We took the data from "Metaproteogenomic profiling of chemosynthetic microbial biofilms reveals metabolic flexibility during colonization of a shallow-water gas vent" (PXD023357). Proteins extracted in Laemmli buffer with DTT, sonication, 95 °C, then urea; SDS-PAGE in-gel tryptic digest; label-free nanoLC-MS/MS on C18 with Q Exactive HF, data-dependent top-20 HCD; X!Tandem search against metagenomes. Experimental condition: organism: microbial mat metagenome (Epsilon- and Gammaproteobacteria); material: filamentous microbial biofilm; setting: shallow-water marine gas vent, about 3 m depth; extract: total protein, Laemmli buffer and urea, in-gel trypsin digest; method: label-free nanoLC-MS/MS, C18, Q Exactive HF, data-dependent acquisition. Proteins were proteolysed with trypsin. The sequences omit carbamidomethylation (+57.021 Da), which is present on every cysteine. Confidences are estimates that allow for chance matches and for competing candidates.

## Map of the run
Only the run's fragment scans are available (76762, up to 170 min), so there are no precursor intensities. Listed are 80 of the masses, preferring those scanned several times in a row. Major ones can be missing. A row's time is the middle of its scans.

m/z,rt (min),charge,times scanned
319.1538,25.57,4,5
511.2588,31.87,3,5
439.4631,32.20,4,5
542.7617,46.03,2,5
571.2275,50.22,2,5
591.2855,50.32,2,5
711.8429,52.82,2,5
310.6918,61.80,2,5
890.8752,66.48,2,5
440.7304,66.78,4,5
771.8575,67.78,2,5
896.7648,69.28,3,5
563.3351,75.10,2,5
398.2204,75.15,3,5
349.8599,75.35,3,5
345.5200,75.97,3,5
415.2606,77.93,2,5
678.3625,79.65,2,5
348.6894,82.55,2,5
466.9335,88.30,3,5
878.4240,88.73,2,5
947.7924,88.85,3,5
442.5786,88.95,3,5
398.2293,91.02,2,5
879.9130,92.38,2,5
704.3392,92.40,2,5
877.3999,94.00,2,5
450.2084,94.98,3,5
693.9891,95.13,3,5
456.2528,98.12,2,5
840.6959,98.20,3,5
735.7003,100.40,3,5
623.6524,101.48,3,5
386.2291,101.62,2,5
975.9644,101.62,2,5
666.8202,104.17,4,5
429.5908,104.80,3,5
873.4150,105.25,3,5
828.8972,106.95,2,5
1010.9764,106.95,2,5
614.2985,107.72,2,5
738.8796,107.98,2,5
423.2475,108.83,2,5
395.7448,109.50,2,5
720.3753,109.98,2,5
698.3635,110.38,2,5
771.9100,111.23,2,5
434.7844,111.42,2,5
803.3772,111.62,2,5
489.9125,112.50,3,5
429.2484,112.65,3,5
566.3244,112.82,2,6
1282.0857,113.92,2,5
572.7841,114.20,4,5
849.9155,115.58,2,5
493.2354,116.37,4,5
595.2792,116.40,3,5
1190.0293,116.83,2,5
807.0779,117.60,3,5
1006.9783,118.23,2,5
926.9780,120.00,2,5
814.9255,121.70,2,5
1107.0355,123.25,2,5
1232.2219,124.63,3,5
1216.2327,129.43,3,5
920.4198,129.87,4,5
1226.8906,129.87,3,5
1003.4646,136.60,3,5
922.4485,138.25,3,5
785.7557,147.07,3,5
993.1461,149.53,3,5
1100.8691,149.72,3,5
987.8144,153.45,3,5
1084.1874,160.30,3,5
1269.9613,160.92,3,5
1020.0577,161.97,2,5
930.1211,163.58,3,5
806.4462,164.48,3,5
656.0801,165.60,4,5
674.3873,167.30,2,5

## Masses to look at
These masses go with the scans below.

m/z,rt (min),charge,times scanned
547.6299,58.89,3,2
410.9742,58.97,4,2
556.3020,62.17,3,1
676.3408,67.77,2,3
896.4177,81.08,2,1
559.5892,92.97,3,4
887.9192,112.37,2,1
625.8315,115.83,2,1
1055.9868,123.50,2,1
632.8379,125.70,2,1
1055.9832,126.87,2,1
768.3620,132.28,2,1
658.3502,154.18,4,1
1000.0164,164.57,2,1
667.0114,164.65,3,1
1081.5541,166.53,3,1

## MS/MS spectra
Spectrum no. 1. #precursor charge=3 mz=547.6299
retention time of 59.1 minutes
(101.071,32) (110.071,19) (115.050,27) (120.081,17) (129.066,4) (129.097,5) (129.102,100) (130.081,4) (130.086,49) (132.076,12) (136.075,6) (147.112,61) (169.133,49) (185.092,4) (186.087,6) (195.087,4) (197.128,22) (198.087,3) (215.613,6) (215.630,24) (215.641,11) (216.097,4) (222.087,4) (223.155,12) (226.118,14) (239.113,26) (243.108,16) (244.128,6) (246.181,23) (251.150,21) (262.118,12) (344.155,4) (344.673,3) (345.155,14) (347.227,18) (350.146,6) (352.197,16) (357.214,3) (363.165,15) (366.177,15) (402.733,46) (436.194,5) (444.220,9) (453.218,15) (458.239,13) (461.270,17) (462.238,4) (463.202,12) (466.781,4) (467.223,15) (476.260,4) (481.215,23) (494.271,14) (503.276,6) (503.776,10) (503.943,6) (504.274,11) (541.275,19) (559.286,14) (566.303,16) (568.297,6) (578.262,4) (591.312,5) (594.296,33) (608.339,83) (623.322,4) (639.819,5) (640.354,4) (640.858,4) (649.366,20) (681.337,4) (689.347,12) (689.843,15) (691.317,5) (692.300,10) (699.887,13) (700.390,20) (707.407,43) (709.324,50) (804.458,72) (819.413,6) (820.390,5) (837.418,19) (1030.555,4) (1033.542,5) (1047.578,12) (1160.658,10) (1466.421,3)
Matched peaks:
147.112,y1
246.181,y2
347.227,y3
461.270,y4
608.339,y5
707.407,y6
804.458,y7
402.733,y7(2+)
466.781,y8(2+)
1047.578,y9
1160.658,y10
649.366,y11(2+)
699.887,y12(2+)
115.050,b2
243.108,b3
344.155,b4
481.215,b5
594.296,b6
709.324,b7
837.418,b8
1033.542,b10
129.102,y1-H2O
130.086,y1-NH3
591.312,y5-NH3
1030.555,y9-NH3
640.354,y11-H2O(2+)
640.858,y11-NH3(2+)
463.202,b5-H2O
691.317,b7-H2O
692.300,b7-NH3
819.413,b8-H2O
820.390,b8-NH3
689.347,b13-H2O(2+)
689.843,b13-NH3(2+)
453.218,a5
566.303,a6
169.133,int(PV-CO)
186.087,int(GQ)
197.128,int(PV)
198.087,int(NT-H2O)
216.097,int(NT)
223.155,int(HL-CO)
239.113,int(TH)
244.128,int(DK)
251.150,int(HL)
262.118,int(FN)
345.155,int(FNT-H2O)
352.197,int(THL)
357.214,int(LDK)
363.165,int(FNT)
366.177,int(HLD)
458.239,int(PVFN)
467.223,int(THLD)
494.271,int(HLDK)
559.286,int(PVFNT)
101.071,imm Q
110.071,imm H
120.081,imm F
700.390,y12(2+) iso1
Peptide: GGQTHLDKPVFNTVK (0.99)

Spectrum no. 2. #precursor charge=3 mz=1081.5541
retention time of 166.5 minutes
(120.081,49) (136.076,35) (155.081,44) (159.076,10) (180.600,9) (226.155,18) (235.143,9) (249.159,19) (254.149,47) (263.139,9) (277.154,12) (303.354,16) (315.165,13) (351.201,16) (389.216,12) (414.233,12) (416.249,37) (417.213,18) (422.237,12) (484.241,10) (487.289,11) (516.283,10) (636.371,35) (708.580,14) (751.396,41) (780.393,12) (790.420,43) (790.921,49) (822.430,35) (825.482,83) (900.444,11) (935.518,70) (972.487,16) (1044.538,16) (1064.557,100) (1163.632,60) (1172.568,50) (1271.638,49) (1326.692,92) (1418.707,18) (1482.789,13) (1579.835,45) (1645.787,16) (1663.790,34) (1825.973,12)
Matched peaks:
351.201,y3
422.237,y4
636.371,y6
751.396,y7
822.430,y8
935.518,y9
1064.557,y10
1163.632,y11
1326.692,y12
1482.789,y14
1579.835,y15
790.420,y15(2+)
277.154,b2
972.487,b8
1172.568,b10
1271.638,b11
1418.707,b12
1663.790,b15
1645.787,b15-H2O
900.444,b17-H2O(2+)
249.159,a2
155.081,int(PG)
159.076,int(TG)
235.143,int(VY-CO)
254.149,int(PGV)
263.139,int(VY)
389.216,int(LAGF)
417.213,int(PGVY)
516.283,int(PGVYV)
120.081,imm F
136.076,imm Y
790.921,y15(2+) iso1
Peptide: YLSQPFHVAEVFTGSPGVYVELADTLAGFK (0.99)

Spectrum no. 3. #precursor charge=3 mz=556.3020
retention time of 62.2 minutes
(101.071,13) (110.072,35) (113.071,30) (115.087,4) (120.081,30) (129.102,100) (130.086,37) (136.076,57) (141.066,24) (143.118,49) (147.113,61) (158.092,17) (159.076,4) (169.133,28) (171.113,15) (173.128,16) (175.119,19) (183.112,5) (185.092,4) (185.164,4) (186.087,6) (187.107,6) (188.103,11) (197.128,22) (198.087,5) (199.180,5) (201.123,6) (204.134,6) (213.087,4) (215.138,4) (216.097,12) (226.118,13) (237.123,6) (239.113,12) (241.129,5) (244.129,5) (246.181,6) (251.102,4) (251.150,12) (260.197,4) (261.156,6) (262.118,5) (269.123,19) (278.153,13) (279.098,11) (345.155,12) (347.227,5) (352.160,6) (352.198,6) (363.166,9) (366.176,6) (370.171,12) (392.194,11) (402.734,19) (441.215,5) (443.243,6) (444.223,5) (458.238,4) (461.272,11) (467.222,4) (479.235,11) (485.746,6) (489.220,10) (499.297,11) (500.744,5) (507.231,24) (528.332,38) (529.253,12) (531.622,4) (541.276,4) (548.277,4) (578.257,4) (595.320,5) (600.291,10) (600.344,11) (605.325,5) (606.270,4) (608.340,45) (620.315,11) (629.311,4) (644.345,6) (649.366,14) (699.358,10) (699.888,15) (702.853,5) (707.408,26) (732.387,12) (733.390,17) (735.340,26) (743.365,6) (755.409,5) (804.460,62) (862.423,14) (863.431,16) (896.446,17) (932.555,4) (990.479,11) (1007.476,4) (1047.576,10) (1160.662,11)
Against scan 1, the neutral mass is about 26.02 Da heavier. Shared peaks include that scan's y5, y6, y7, y7(2+), y9, y10, y11(2+) and y12(2+). Moved by the same mass: that scan's b2 to 141.066, b3 to 269.123, b4 to 370.171, b5 to 507.231, b6 to 620.315.
Matched peaks:
147.113,y1
246.181,y2
347.227,y3
461.272,y4
608.340,y5
707.408,y6
804.460,y7
402.734,y7(2+)
932.555,y8
1047.576,y9
1160.662,y10
649.366,y11(2+)
699.888,y12(2+)
141.066,b2
269.123,b3
370.171,b4
507.231,b5
620.315,b6
735.340,b7
863.431,b8
129.102,y1-H2O
130.086,y1-NH3
755.409,y13-NH3(2+)
352.160,b4-H2O
489.220,b5-H2O
702.853,b13-NH3(2+)
113.071,a2
241.129,a3
479.235,a5
158.092,int(GQ-CO)
169.133,int(PV-CO)
173.128,int(TV-CO)
183.112,int(TV-H2O)
186.087,int(GQ)
188.103,int(NT-CO)
197.128,int(PV)
198.087,int(NT-H2O)
201.123,int(TV)
216.097,int(NT)
239.113,int(TH)
244.129,int(DK)
251.150,int(HL)
262.118,int(FN)
345.155,int(FNT-H2O)
352.198,int(THL)
363.166,int(FNT)
366.176,int(HLD)
458.238,int(PVFN)
467.222,int(THLD)
101.071,imm Q
110.072,imm H
120.081,imm F
Peptide: [+26.0157]-GGQTHLDKPVFNTVK (0.90)

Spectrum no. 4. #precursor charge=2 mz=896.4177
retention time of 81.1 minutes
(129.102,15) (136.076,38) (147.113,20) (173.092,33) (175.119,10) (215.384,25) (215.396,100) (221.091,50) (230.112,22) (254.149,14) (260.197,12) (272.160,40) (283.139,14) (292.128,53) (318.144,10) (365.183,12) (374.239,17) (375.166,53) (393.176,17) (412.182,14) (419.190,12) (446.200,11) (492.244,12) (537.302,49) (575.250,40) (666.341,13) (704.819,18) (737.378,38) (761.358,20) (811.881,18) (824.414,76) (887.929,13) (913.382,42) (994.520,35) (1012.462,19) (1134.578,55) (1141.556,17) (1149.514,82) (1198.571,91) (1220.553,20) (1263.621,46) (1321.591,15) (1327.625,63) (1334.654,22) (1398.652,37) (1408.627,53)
Matched peaks:
147.113,y1
260.197,y2
374.239,y3
537.302,y4
666.341,y5
737.378,y6
824.414,y7
994.520,y9
1141.556,y10
1198.571,y11
1327.625,y12
1398.652,y13
221.091,b2
292.128,b3
393.176,b4
129.102,y1-H2O
1134.578,y11-CH4SO
1263.621,y12-CH4SO
1334.654,y13-CH4SO
375.166,b4-H2O
446.200,b5-H2O
575.250,b6-H2O
365.183,a4
173.092,int(AT)
230.112,int(GAT)
136.076,imm Y
Peptide: YGATAEGM[+15.9949]VASAEYNIK at M+1 (0.99)

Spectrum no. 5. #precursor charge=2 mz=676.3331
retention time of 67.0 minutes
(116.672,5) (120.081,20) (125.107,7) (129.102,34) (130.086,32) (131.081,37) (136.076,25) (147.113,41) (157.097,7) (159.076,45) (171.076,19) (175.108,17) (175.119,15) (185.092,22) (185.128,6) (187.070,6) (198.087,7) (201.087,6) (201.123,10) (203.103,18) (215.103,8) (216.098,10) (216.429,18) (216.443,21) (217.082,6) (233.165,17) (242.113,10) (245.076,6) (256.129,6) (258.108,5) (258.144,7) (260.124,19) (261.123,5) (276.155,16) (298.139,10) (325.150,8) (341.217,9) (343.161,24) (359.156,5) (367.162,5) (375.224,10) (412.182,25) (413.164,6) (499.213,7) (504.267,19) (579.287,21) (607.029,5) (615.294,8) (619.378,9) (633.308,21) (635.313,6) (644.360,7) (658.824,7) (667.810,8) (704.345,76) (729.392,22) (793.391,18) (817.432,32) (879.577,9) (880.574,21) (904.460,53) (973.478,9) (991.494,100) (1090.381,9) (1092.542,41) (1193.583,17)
Matched peaks:
147.113,y1
276.155,y2
375.224,y3
504.267,y4
633.308,y5
704.345,y6
817.432,y7
904.460,y8
991.494,y9
1092.542,y10
1193.583,y11
159.076,b2
260.124,b3
129.102,y1-H2O
130.086,y1-NH3
258.144,y2-H2O
615.294,y5-H2O
973.478,y9-H2O
242.113,b3-H2O
343.161,b4-H2O
131.081,a2
175.108,int(TT-CO)
185.092,int(TT-H2O)
185.128,int(IA)
201.087,int(AE)
201.123,int(SI)
203.103,int(TT)
Peptide: SATTSSIAEEVEK (0.99)

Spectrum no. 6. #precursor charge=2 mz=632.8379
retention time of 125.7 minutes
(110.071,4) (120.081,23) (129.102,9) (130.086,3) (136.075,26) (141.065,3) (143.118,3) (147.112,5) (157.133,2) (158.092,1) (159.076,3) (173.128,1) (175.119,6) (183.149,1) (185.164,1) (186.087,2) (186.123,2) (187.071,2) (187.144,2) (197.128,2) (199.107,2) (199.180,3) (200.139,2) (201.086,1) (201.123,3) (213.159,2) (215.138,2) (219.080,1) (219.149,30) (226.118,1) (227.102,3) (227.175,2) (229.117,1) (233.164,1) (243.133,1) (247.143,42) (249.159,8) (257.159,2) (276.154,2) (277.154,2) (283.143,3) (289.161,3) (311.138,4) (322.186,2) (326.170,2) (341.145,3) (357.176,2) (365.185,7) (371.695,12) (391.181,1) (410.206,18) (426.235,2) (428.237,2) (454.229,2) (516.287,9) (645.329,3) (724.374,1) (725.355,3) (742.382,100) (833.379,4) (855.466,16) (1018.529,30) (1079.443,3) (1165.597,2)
Matched peaks:
175.119,y1
289.161,y3
645.329,y6
742.382,y7
371.695,y7(2+)
855.466,y8
428.237,y8(2+)
1018.529,y9
1165.597,y10
247.143,b2
410.206,b3
158.092,y1-NH3
724.374,y7-H2O
725.355,y7-NH3
219.149,a2
249.159,int(YL-CO)
277.154,int(YL)
283.143,int(FY-CO)
311.138,int(FY)
357.176,int(E[+14.0157]NV)
454.229,int(PE[+14.0157]NV)
120.081,imm F
136.075,imm Y
Peptide: VFYLPE[+14.0157]NVGGR (0.25); alternatively something else (0.75)

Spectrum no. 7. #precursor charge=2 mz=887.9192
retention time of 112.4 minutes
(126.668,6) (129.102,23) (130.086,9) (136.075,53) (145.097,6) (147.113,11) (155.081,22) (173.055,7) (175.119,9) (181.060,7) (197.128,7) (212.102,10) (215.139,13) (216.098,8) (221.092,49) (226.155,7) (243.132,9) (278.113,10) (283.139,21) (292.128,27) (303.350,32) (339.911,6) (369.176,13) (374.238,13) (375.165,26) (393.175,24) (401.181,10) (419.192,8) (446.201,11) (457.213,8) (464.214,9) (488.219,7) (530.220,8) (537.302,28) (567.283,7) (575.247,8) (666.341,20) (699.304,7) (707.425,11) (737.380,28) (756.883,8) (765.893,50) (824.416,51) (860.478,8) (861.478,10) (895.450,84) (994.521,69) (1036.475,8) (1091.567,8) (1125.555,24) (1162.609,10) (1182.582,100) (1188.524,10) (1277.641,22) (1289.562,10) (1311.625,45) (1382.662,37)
Matched peaks:
147.113,y1
374.238,y3
537.302,y4
666.341,y5
737.380,y6
824.416,y7
895.450,y8
994.521,y9
1125.555,y10
1182.582,y11
1311.625,y12
1382.662,y13
221.092,b2
292.128,b3
393.175,b4
464.214,b5
129.102,y1-H2O
130.086,y1-NH3
375.165,b4-H2O
446.201,b5-H2O
575.247,b6-H2O
278.113,int(YN)
136.075,imm Y
Peptide: YGATAEGMVASAEYNIK (0.99)

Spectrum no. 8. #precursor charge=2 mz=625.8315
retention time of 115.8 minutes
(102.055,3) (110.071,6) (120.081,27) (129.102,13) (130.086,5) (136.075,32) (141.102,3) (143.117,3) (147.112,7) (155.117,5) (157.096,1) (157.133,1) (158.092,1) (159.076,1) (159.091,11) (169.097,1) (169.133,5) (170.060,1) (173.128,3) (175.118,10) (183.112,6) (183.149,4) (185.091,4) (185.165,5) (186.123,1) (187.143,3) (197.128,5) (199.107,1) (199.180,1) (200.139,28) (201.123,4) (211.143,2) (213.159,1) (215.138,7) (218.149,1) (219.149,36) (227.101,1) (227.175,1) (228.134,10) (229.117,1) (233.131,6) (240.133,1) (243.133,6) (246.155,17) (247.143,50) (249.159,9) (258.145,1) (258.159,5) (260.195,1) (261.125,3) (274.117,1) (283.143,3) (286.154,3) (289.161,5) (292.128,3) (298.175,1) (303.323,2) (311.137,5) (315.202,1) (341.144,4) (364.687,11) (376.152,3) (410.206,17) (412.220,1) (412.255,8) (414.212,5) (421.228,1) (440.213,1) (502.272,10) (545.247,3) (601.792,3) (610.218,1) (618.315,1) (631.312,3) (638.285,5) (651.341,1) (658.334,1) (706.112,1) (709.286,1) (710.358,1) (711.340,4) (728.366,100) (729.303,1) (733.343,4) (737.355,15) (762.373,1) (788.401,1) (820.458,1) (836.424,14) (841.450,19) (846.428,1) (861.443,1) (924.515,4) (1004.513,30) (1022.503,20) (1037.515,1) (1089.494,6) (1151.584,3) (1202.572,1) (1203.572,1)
Matched peaks:
175.118,y1
289.161,y3
502.272,y5
631.312,y6
728.366,y7
364.687,y7(2+)
841.450,y8
421.228,y8(2+)
1004.513,y9
1151.584,y10
247.143,b2
410.206,b3
158.092,y1-NH3
710.358,y7-H2O
711.340,y7-NH3
412.220,y8-H2O(2+)
219.149,a2
129.102,int(VG-CO)
157.096,int(VG)
183.149,int(LP-CO)
199.107,int(PE-CO)
211.143,int(LP)
227.101,int(PE)
283.143,int(FY-CO)
311.137,int(FY)
341.144,int(PEN)
440.213,int(PENV)
102.055,imm E
120.081,imm F
136.075,imm Y
Peptide: VFYLPENVGGR (0.98)

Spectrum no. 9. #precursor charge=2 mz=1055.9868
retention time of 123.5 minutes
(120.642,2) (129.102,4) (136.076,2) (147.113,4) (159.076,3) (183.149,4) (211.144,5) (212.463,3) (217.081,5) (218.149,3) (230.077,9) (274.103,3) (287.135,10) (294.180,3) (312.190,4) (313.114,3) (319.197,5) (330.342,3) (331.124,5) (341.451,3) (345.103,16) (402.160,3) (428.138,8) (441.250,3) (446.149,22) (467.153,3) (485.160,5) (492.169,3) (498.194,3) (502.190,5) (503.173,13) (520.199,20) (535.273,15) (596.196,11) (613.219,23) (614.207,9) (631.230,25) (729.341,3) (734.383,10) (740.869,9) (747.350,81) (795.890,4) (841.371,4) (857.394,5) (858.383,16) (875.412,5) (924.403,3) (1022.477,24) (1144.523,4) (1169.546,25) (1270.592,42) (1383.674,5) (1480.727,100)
Matched peaks:
147.113,y1
218.149,y2
319.197,y3
535.273,y5
747.350,y7
875.412,y8
1022.477,y9
1169.546,y10
1270.592,y11
1383.674,y12
1480.727,y13
740.869,y13(2+)
230.077,b3
345.103,b4
446.149,b5
503.173,b6
631.230,b7
841.371,b9
129.102,y1-H2O
729.341,y7-H2O
857.394,y8-H2O
858.383,y8-NH3
795.890,y14-H2O(2+)
428.138,b5-H2O
485.160,b6-H2O
613.219,b7-H2O
614.207,b7-NH3
924.403,b10-H2O
159.076,int(TG)
183.149,int(PI-CO)
211.144,int(PI)
217.081,int(DT)
274.103,int(GDT)
287.135,int(TGQ)
294.180,int(PIT-H2O)
312.190,int(PIT)
331.124,int(GGDT)
402.160,int(DTGQ)
734.383,int(PITFFQ)
Peptide: N[+0.9840]GGDTGQPITFFQPDSETAK (0.99)

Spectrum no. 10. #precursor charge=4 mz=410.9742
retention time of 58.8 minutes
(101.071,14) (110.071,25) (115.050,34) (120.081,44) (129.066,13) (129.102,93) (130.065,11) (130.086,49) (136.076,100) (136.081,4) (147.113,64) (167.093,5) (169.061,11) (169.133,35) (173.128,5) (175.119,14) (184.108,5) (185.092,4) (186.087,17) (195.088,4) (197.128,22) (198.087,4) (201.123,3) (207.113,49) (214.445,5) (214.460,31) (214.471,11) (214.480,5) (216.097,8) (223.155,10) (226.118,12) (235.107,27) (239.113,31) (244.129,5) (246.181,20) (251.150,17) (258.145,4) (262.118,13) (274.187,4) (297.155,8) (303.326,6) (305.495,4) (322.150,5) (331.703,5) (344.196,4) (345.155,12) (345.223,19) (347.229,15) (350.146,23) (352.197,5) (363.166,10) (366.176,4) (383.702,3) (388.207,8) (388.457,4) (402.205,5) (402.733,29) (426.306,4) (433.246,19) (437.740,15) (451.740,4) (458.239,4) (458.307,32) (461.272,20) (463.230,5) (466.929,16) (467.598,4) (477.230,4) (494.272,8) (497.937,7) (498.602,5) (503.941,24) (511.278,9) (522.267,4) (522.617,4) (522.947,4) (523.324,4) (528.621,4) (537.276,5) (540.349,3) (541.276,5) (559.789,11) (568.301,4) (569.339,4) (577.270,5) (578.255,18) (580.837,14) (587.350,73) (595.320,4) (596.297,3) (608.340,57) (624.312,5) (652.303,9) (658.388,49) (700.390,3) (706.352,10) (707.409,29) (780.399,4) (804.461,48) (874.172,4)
Same neutral mass as scan 1, at another charge and at about the same time. Shared peaks include that scan's y1, y2, y3, y4, y5, y6, y7 and y7(2+).
Matched peaks:
147.113,y1
246.181,y2
347.229,y3
461.272,y4
608.340,y5
707.409,y6
804.461,y7
402.733,y7(2+)
580.837,y10(2+)
433.246,y11(3+)
466.929,y12(3+)
528.621,y14(3+)
115.050,b2
129.102,y1-H2O
130.086,y1-NH3
577.270,b6-NH3
344.196,int(PVF)
345.155,int(FNT-H2O)
352.197,int(THL)
363.166,int(FNT)
366.176,int(HLD)
458.239,int(PVFN)
494.272,int(HLDK)
101.071,imm Q
110.071,imm H
120.081,imm F
Peptide: GGQTHLDKPVFNTVK (0.99)

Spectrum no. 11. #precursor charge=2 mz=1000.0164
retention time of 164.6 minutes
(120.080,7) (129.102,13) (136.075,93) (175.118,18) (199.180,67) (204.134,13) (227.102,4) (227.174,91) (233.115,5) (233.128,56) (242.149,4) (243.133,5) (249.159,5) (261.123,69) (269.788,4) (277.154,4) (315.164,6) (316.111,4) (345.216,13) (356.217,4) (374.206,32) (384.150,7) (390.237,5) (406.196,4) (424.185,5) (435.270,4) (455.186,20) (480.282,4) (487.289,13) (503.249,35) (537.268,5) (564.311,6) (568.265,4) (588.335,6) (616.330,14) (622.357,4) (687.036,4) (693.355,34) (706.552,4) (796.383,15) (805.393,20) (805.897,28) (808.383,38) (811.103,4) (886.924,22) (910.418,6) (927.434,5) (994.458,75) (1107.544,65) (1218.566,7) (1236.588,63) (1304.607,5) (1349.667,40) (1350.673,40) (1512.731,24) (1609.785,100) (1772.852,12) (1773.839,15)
Matched peaks: none made
Peptide: not identified

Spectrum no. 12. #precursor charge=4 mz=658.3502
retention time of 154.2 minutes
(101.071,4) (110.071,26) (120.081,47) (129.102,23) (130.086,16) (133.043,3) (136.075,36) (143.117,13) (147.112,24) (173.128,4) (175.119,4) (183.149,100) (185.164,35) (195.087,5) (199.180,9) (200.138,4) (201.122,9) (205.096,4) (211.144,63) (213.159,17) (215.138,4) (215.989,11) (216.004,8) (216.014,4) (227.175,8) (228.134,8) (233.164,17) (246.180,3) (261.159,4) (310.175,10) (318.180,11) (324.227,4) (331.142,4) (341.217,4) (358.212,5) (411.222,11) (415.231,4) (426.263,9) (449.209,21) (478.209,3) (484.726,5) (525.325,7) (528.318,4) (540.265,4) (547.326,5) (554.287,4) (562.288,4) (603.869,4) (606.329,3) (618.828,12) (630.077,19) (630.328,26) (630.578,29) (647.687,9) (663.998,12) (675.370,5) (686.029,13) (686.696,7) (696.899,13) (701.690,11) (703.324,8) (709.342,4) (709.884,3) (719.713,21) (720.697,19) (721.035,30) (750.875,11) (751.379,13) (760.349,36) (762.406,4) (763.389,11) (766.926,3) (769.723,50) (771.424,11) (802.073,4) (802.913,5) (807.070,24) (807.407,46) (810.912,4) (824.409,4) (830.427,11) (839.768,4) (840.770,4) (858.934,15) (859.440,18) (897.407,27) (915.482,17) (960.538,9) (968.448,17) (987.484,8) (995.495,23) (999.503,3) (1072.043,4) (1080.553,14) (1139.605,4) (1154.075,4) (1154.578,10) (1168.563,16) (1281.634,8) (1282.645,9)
Matched peaks: none made
Peptide: unassigned

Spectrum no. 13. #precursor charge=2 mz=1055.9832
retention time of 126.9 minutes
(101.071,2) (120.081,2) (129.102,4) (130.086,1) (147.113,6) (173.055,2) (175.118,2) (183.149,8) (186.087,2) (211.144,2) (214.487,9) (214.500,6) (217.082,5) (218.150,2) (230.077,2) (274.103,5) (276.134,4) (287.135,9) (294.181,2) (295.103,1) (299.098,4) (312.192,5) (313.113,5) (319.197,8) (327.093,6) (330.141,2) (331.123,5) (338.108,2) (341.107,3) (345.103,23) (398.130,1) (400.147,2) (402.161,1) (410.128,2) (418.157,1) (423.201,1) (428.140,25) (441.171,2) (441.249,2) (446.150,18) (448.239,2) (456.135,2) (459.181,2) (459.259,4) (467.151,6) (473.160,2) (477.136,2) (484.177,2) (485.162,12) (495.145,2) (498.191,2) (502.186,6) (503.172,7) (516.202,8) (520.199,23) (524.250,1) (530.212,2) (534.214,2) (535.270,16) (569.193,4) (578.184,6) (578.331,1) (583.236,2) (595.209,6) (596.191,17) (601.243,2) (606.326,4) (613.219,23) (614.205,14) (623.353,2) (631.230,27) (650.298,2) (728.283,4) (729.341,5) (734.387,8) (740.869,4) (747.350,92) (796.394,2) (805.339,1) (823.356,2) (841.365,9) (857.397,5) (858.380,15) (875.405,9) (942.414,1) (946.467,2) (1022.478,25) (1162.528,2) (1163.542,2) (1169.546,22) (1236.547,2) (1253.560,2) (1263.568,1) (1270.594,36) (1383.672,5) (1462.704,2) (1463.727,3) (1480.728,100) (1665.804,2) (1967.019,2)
Same precursor as scan 9, but 3 min later. Shared peaks include that scan's y7, y8, y9, y10, y11, y12, y13 and y13(2+).
Matched peaks:
147.113,y1
218.150,y2
319.197,y3
448.239,y4
535.270,y5
650.298,y6
747.350,y7
875.405,y8
1022.478,y9
1169.546,y10
1270.594,y11
1383.672,y12
1480.728,y13
740.869,y13(2+)
1665.804,y15
173.055,b2
230.077,b3
345.103,b4
446.150,b5
503.172,b6
631.230,b7
728.283,b8
841.365,b9
942.414,b10
1236.547,b12
129.102,y1-H2O
130.086,y1-NH3
729.341,y7-H2O
857.397,y8-H2O
858.380,y8-NH3
1253.560,y11-NH3
327.093,b4-H2O
428.140,b5-H2O
485.162,b6-H2O
613.219,b7-H2O
614.205,b7-NH3
823.356,b9-H2O
418.157,a5
183.149,int(PI-CO)
186.087,int(GQ)
211.144,int(PI)
217.082,int(DT)
274.103,int(GDT)
276.134,int(FQ)
287.135,int(TGQ)
294.181,int(PIT-H2O)
312.192,int(PIT)
331.123,int(GGDT)
402.161,int(DTGQ)
423.201,int(FFQ)
459.259,int(PITF)
524.250,int(TFFQ)
601.243,int(PDSETA)
606.326,int(PITFF)
734.387,int(PITFFQ)
101.071,imm Q
120.081,imm F
Peptide: N[+0.9840]GGDTGQPITFFQPDSETAK (0.99)

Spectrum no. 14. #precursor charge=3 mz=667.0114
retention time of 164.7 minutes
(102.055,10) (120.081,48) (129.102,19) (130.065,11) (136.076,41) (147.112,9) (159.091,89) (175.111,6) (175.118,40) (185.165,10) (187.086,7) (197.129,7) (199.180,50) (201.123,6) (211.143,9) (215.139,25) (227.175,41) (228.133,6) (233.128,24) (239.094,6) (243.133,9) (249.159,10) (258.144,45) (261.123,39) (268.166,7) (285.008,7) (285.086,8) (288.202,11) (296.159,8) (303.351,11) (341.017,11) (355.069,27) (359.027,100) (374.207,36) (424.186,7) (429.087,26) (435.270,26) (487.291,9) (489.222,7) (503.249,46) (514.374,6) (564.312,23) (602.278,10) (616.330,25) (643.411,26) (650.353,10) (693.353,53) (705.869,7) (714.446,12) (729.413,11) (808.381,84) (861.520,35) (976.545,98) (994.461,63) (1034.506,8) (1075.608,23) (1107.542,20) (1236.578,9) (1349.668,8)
Matched peaks: none made
Peptide: unidentified

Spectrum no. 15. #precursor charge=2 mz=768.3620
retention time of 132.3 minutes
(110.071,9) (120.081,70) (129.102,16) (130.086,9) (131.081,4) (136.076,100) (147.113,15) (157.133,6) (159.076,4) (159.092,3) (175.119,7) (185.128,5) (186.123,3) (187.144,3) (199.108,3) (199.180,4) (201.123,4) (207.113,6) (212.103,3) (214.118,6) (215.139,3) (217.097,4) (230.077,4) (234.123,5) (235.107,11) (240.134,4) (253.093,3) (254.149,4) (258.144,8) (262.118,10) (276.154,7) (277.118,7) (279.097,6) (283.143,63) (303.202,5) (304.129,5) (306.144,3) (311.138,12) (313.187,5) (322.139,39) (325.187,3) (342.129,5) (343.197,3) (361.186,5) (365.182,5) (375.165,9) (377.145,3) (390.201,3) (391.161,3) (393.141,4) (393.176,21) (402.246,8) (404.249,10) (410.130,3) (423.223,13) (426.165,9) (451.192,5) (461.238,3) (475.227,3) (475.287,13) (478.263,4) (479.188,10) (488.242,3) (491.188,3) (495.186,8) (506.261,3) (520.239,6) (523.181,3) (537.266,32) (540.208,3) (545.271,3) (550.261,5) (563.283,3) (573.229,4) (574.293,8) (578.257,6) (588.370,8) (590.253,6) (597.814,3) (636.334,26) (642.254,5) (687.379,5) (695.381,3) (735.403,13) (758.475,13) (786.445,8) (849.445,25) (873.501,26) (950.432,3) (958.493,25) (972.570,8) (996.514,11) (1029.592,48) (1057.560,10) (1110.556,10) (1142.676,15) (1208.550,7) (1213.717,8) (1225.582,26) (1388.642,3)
Matched peaks: none made
Peptide: not identified

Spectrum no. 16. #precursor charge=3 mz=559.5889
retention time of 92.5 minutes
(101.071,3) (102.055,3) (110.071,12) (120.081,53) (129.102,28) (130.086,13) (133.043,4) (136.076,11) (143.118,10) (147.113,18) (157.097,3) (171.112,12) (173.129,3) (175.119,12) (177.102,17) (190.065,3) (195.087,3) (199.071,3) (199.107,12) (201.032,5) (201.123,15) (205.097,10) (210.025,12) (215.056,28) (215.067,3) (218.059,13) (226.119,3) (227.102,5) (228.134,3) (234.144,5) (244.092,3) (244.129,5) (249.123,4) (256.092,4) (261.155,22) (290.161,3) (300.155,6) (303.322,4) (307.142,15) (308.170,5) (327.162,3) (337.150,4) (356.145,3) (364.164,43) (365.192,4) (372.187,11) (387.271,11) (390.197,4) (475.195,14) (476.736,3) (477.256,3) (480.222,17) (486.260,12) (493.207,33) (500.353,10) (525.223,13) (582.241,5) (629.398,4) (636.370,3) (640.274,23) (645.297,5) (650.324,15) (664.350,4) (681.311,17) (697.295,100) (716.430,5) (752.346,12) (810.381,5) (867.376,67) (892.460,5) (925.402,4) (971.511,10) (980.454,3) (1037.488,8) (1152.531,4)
Matched peaks:
147.113,y1
307.142,y2
364.164,y3
493.207,y4
640.274,y5
697.295,y6
810.381,y7
925.402,y8
218.059,b2
681.311,b7
752.346,b8
867.376,b9
980.454,b10
1037.488,b11
129.102,y1-H2O
130.086,y1-NH3
475.195,y4-H2O
190.065,a2
143.118,int(GI-CO)
157.097,int(GV)
171.112,int(GI)
177.102,int(GF-CO)
195.087,int(HG)
205.097,int(GF)
300.155,int(IAD)
308.170,int(HGI)
102.055,imm E
110.071,imm H
120.081,imm F
133.043,imm C(cam)
Peptide: GCGVHGIADIGFEGCK (0.99)

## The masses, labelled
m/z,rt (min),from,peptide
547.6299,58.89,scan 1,GGQTHLDKPVFNTVK
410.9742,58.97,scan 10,GGQTHLDKPVFNTVK
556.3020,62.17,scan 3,[+26.0157]-GGQTHLDKPVFNTVK
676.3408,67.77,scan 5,SATTSSIAEEVEK
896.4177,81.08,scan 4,YGATAEGM[+15.9949]VASAEYNIK at M+1
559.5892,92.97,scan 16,GCGVHGIADIGFEGCK
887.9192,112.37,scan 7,YGATAEGMVASAEYNIK
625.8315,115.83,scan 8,VFYLPENVGGR
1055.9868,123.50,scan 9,N[+0.9840]GGDTGQPITFFQPDSETAK
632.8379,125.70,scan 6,VFYLPE[+14.0157]NVGGR (only a guess)
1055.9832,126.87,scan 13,N[+0.9840]GGDTGQPITFFQPDSETAK
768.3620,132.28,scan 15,no label
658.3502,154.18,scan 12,no label
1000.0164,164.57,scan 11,no label
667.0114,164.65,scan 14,no label
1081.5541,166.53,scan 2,YLSQPFHVAEVFTGSPGVYVELADTLAGFK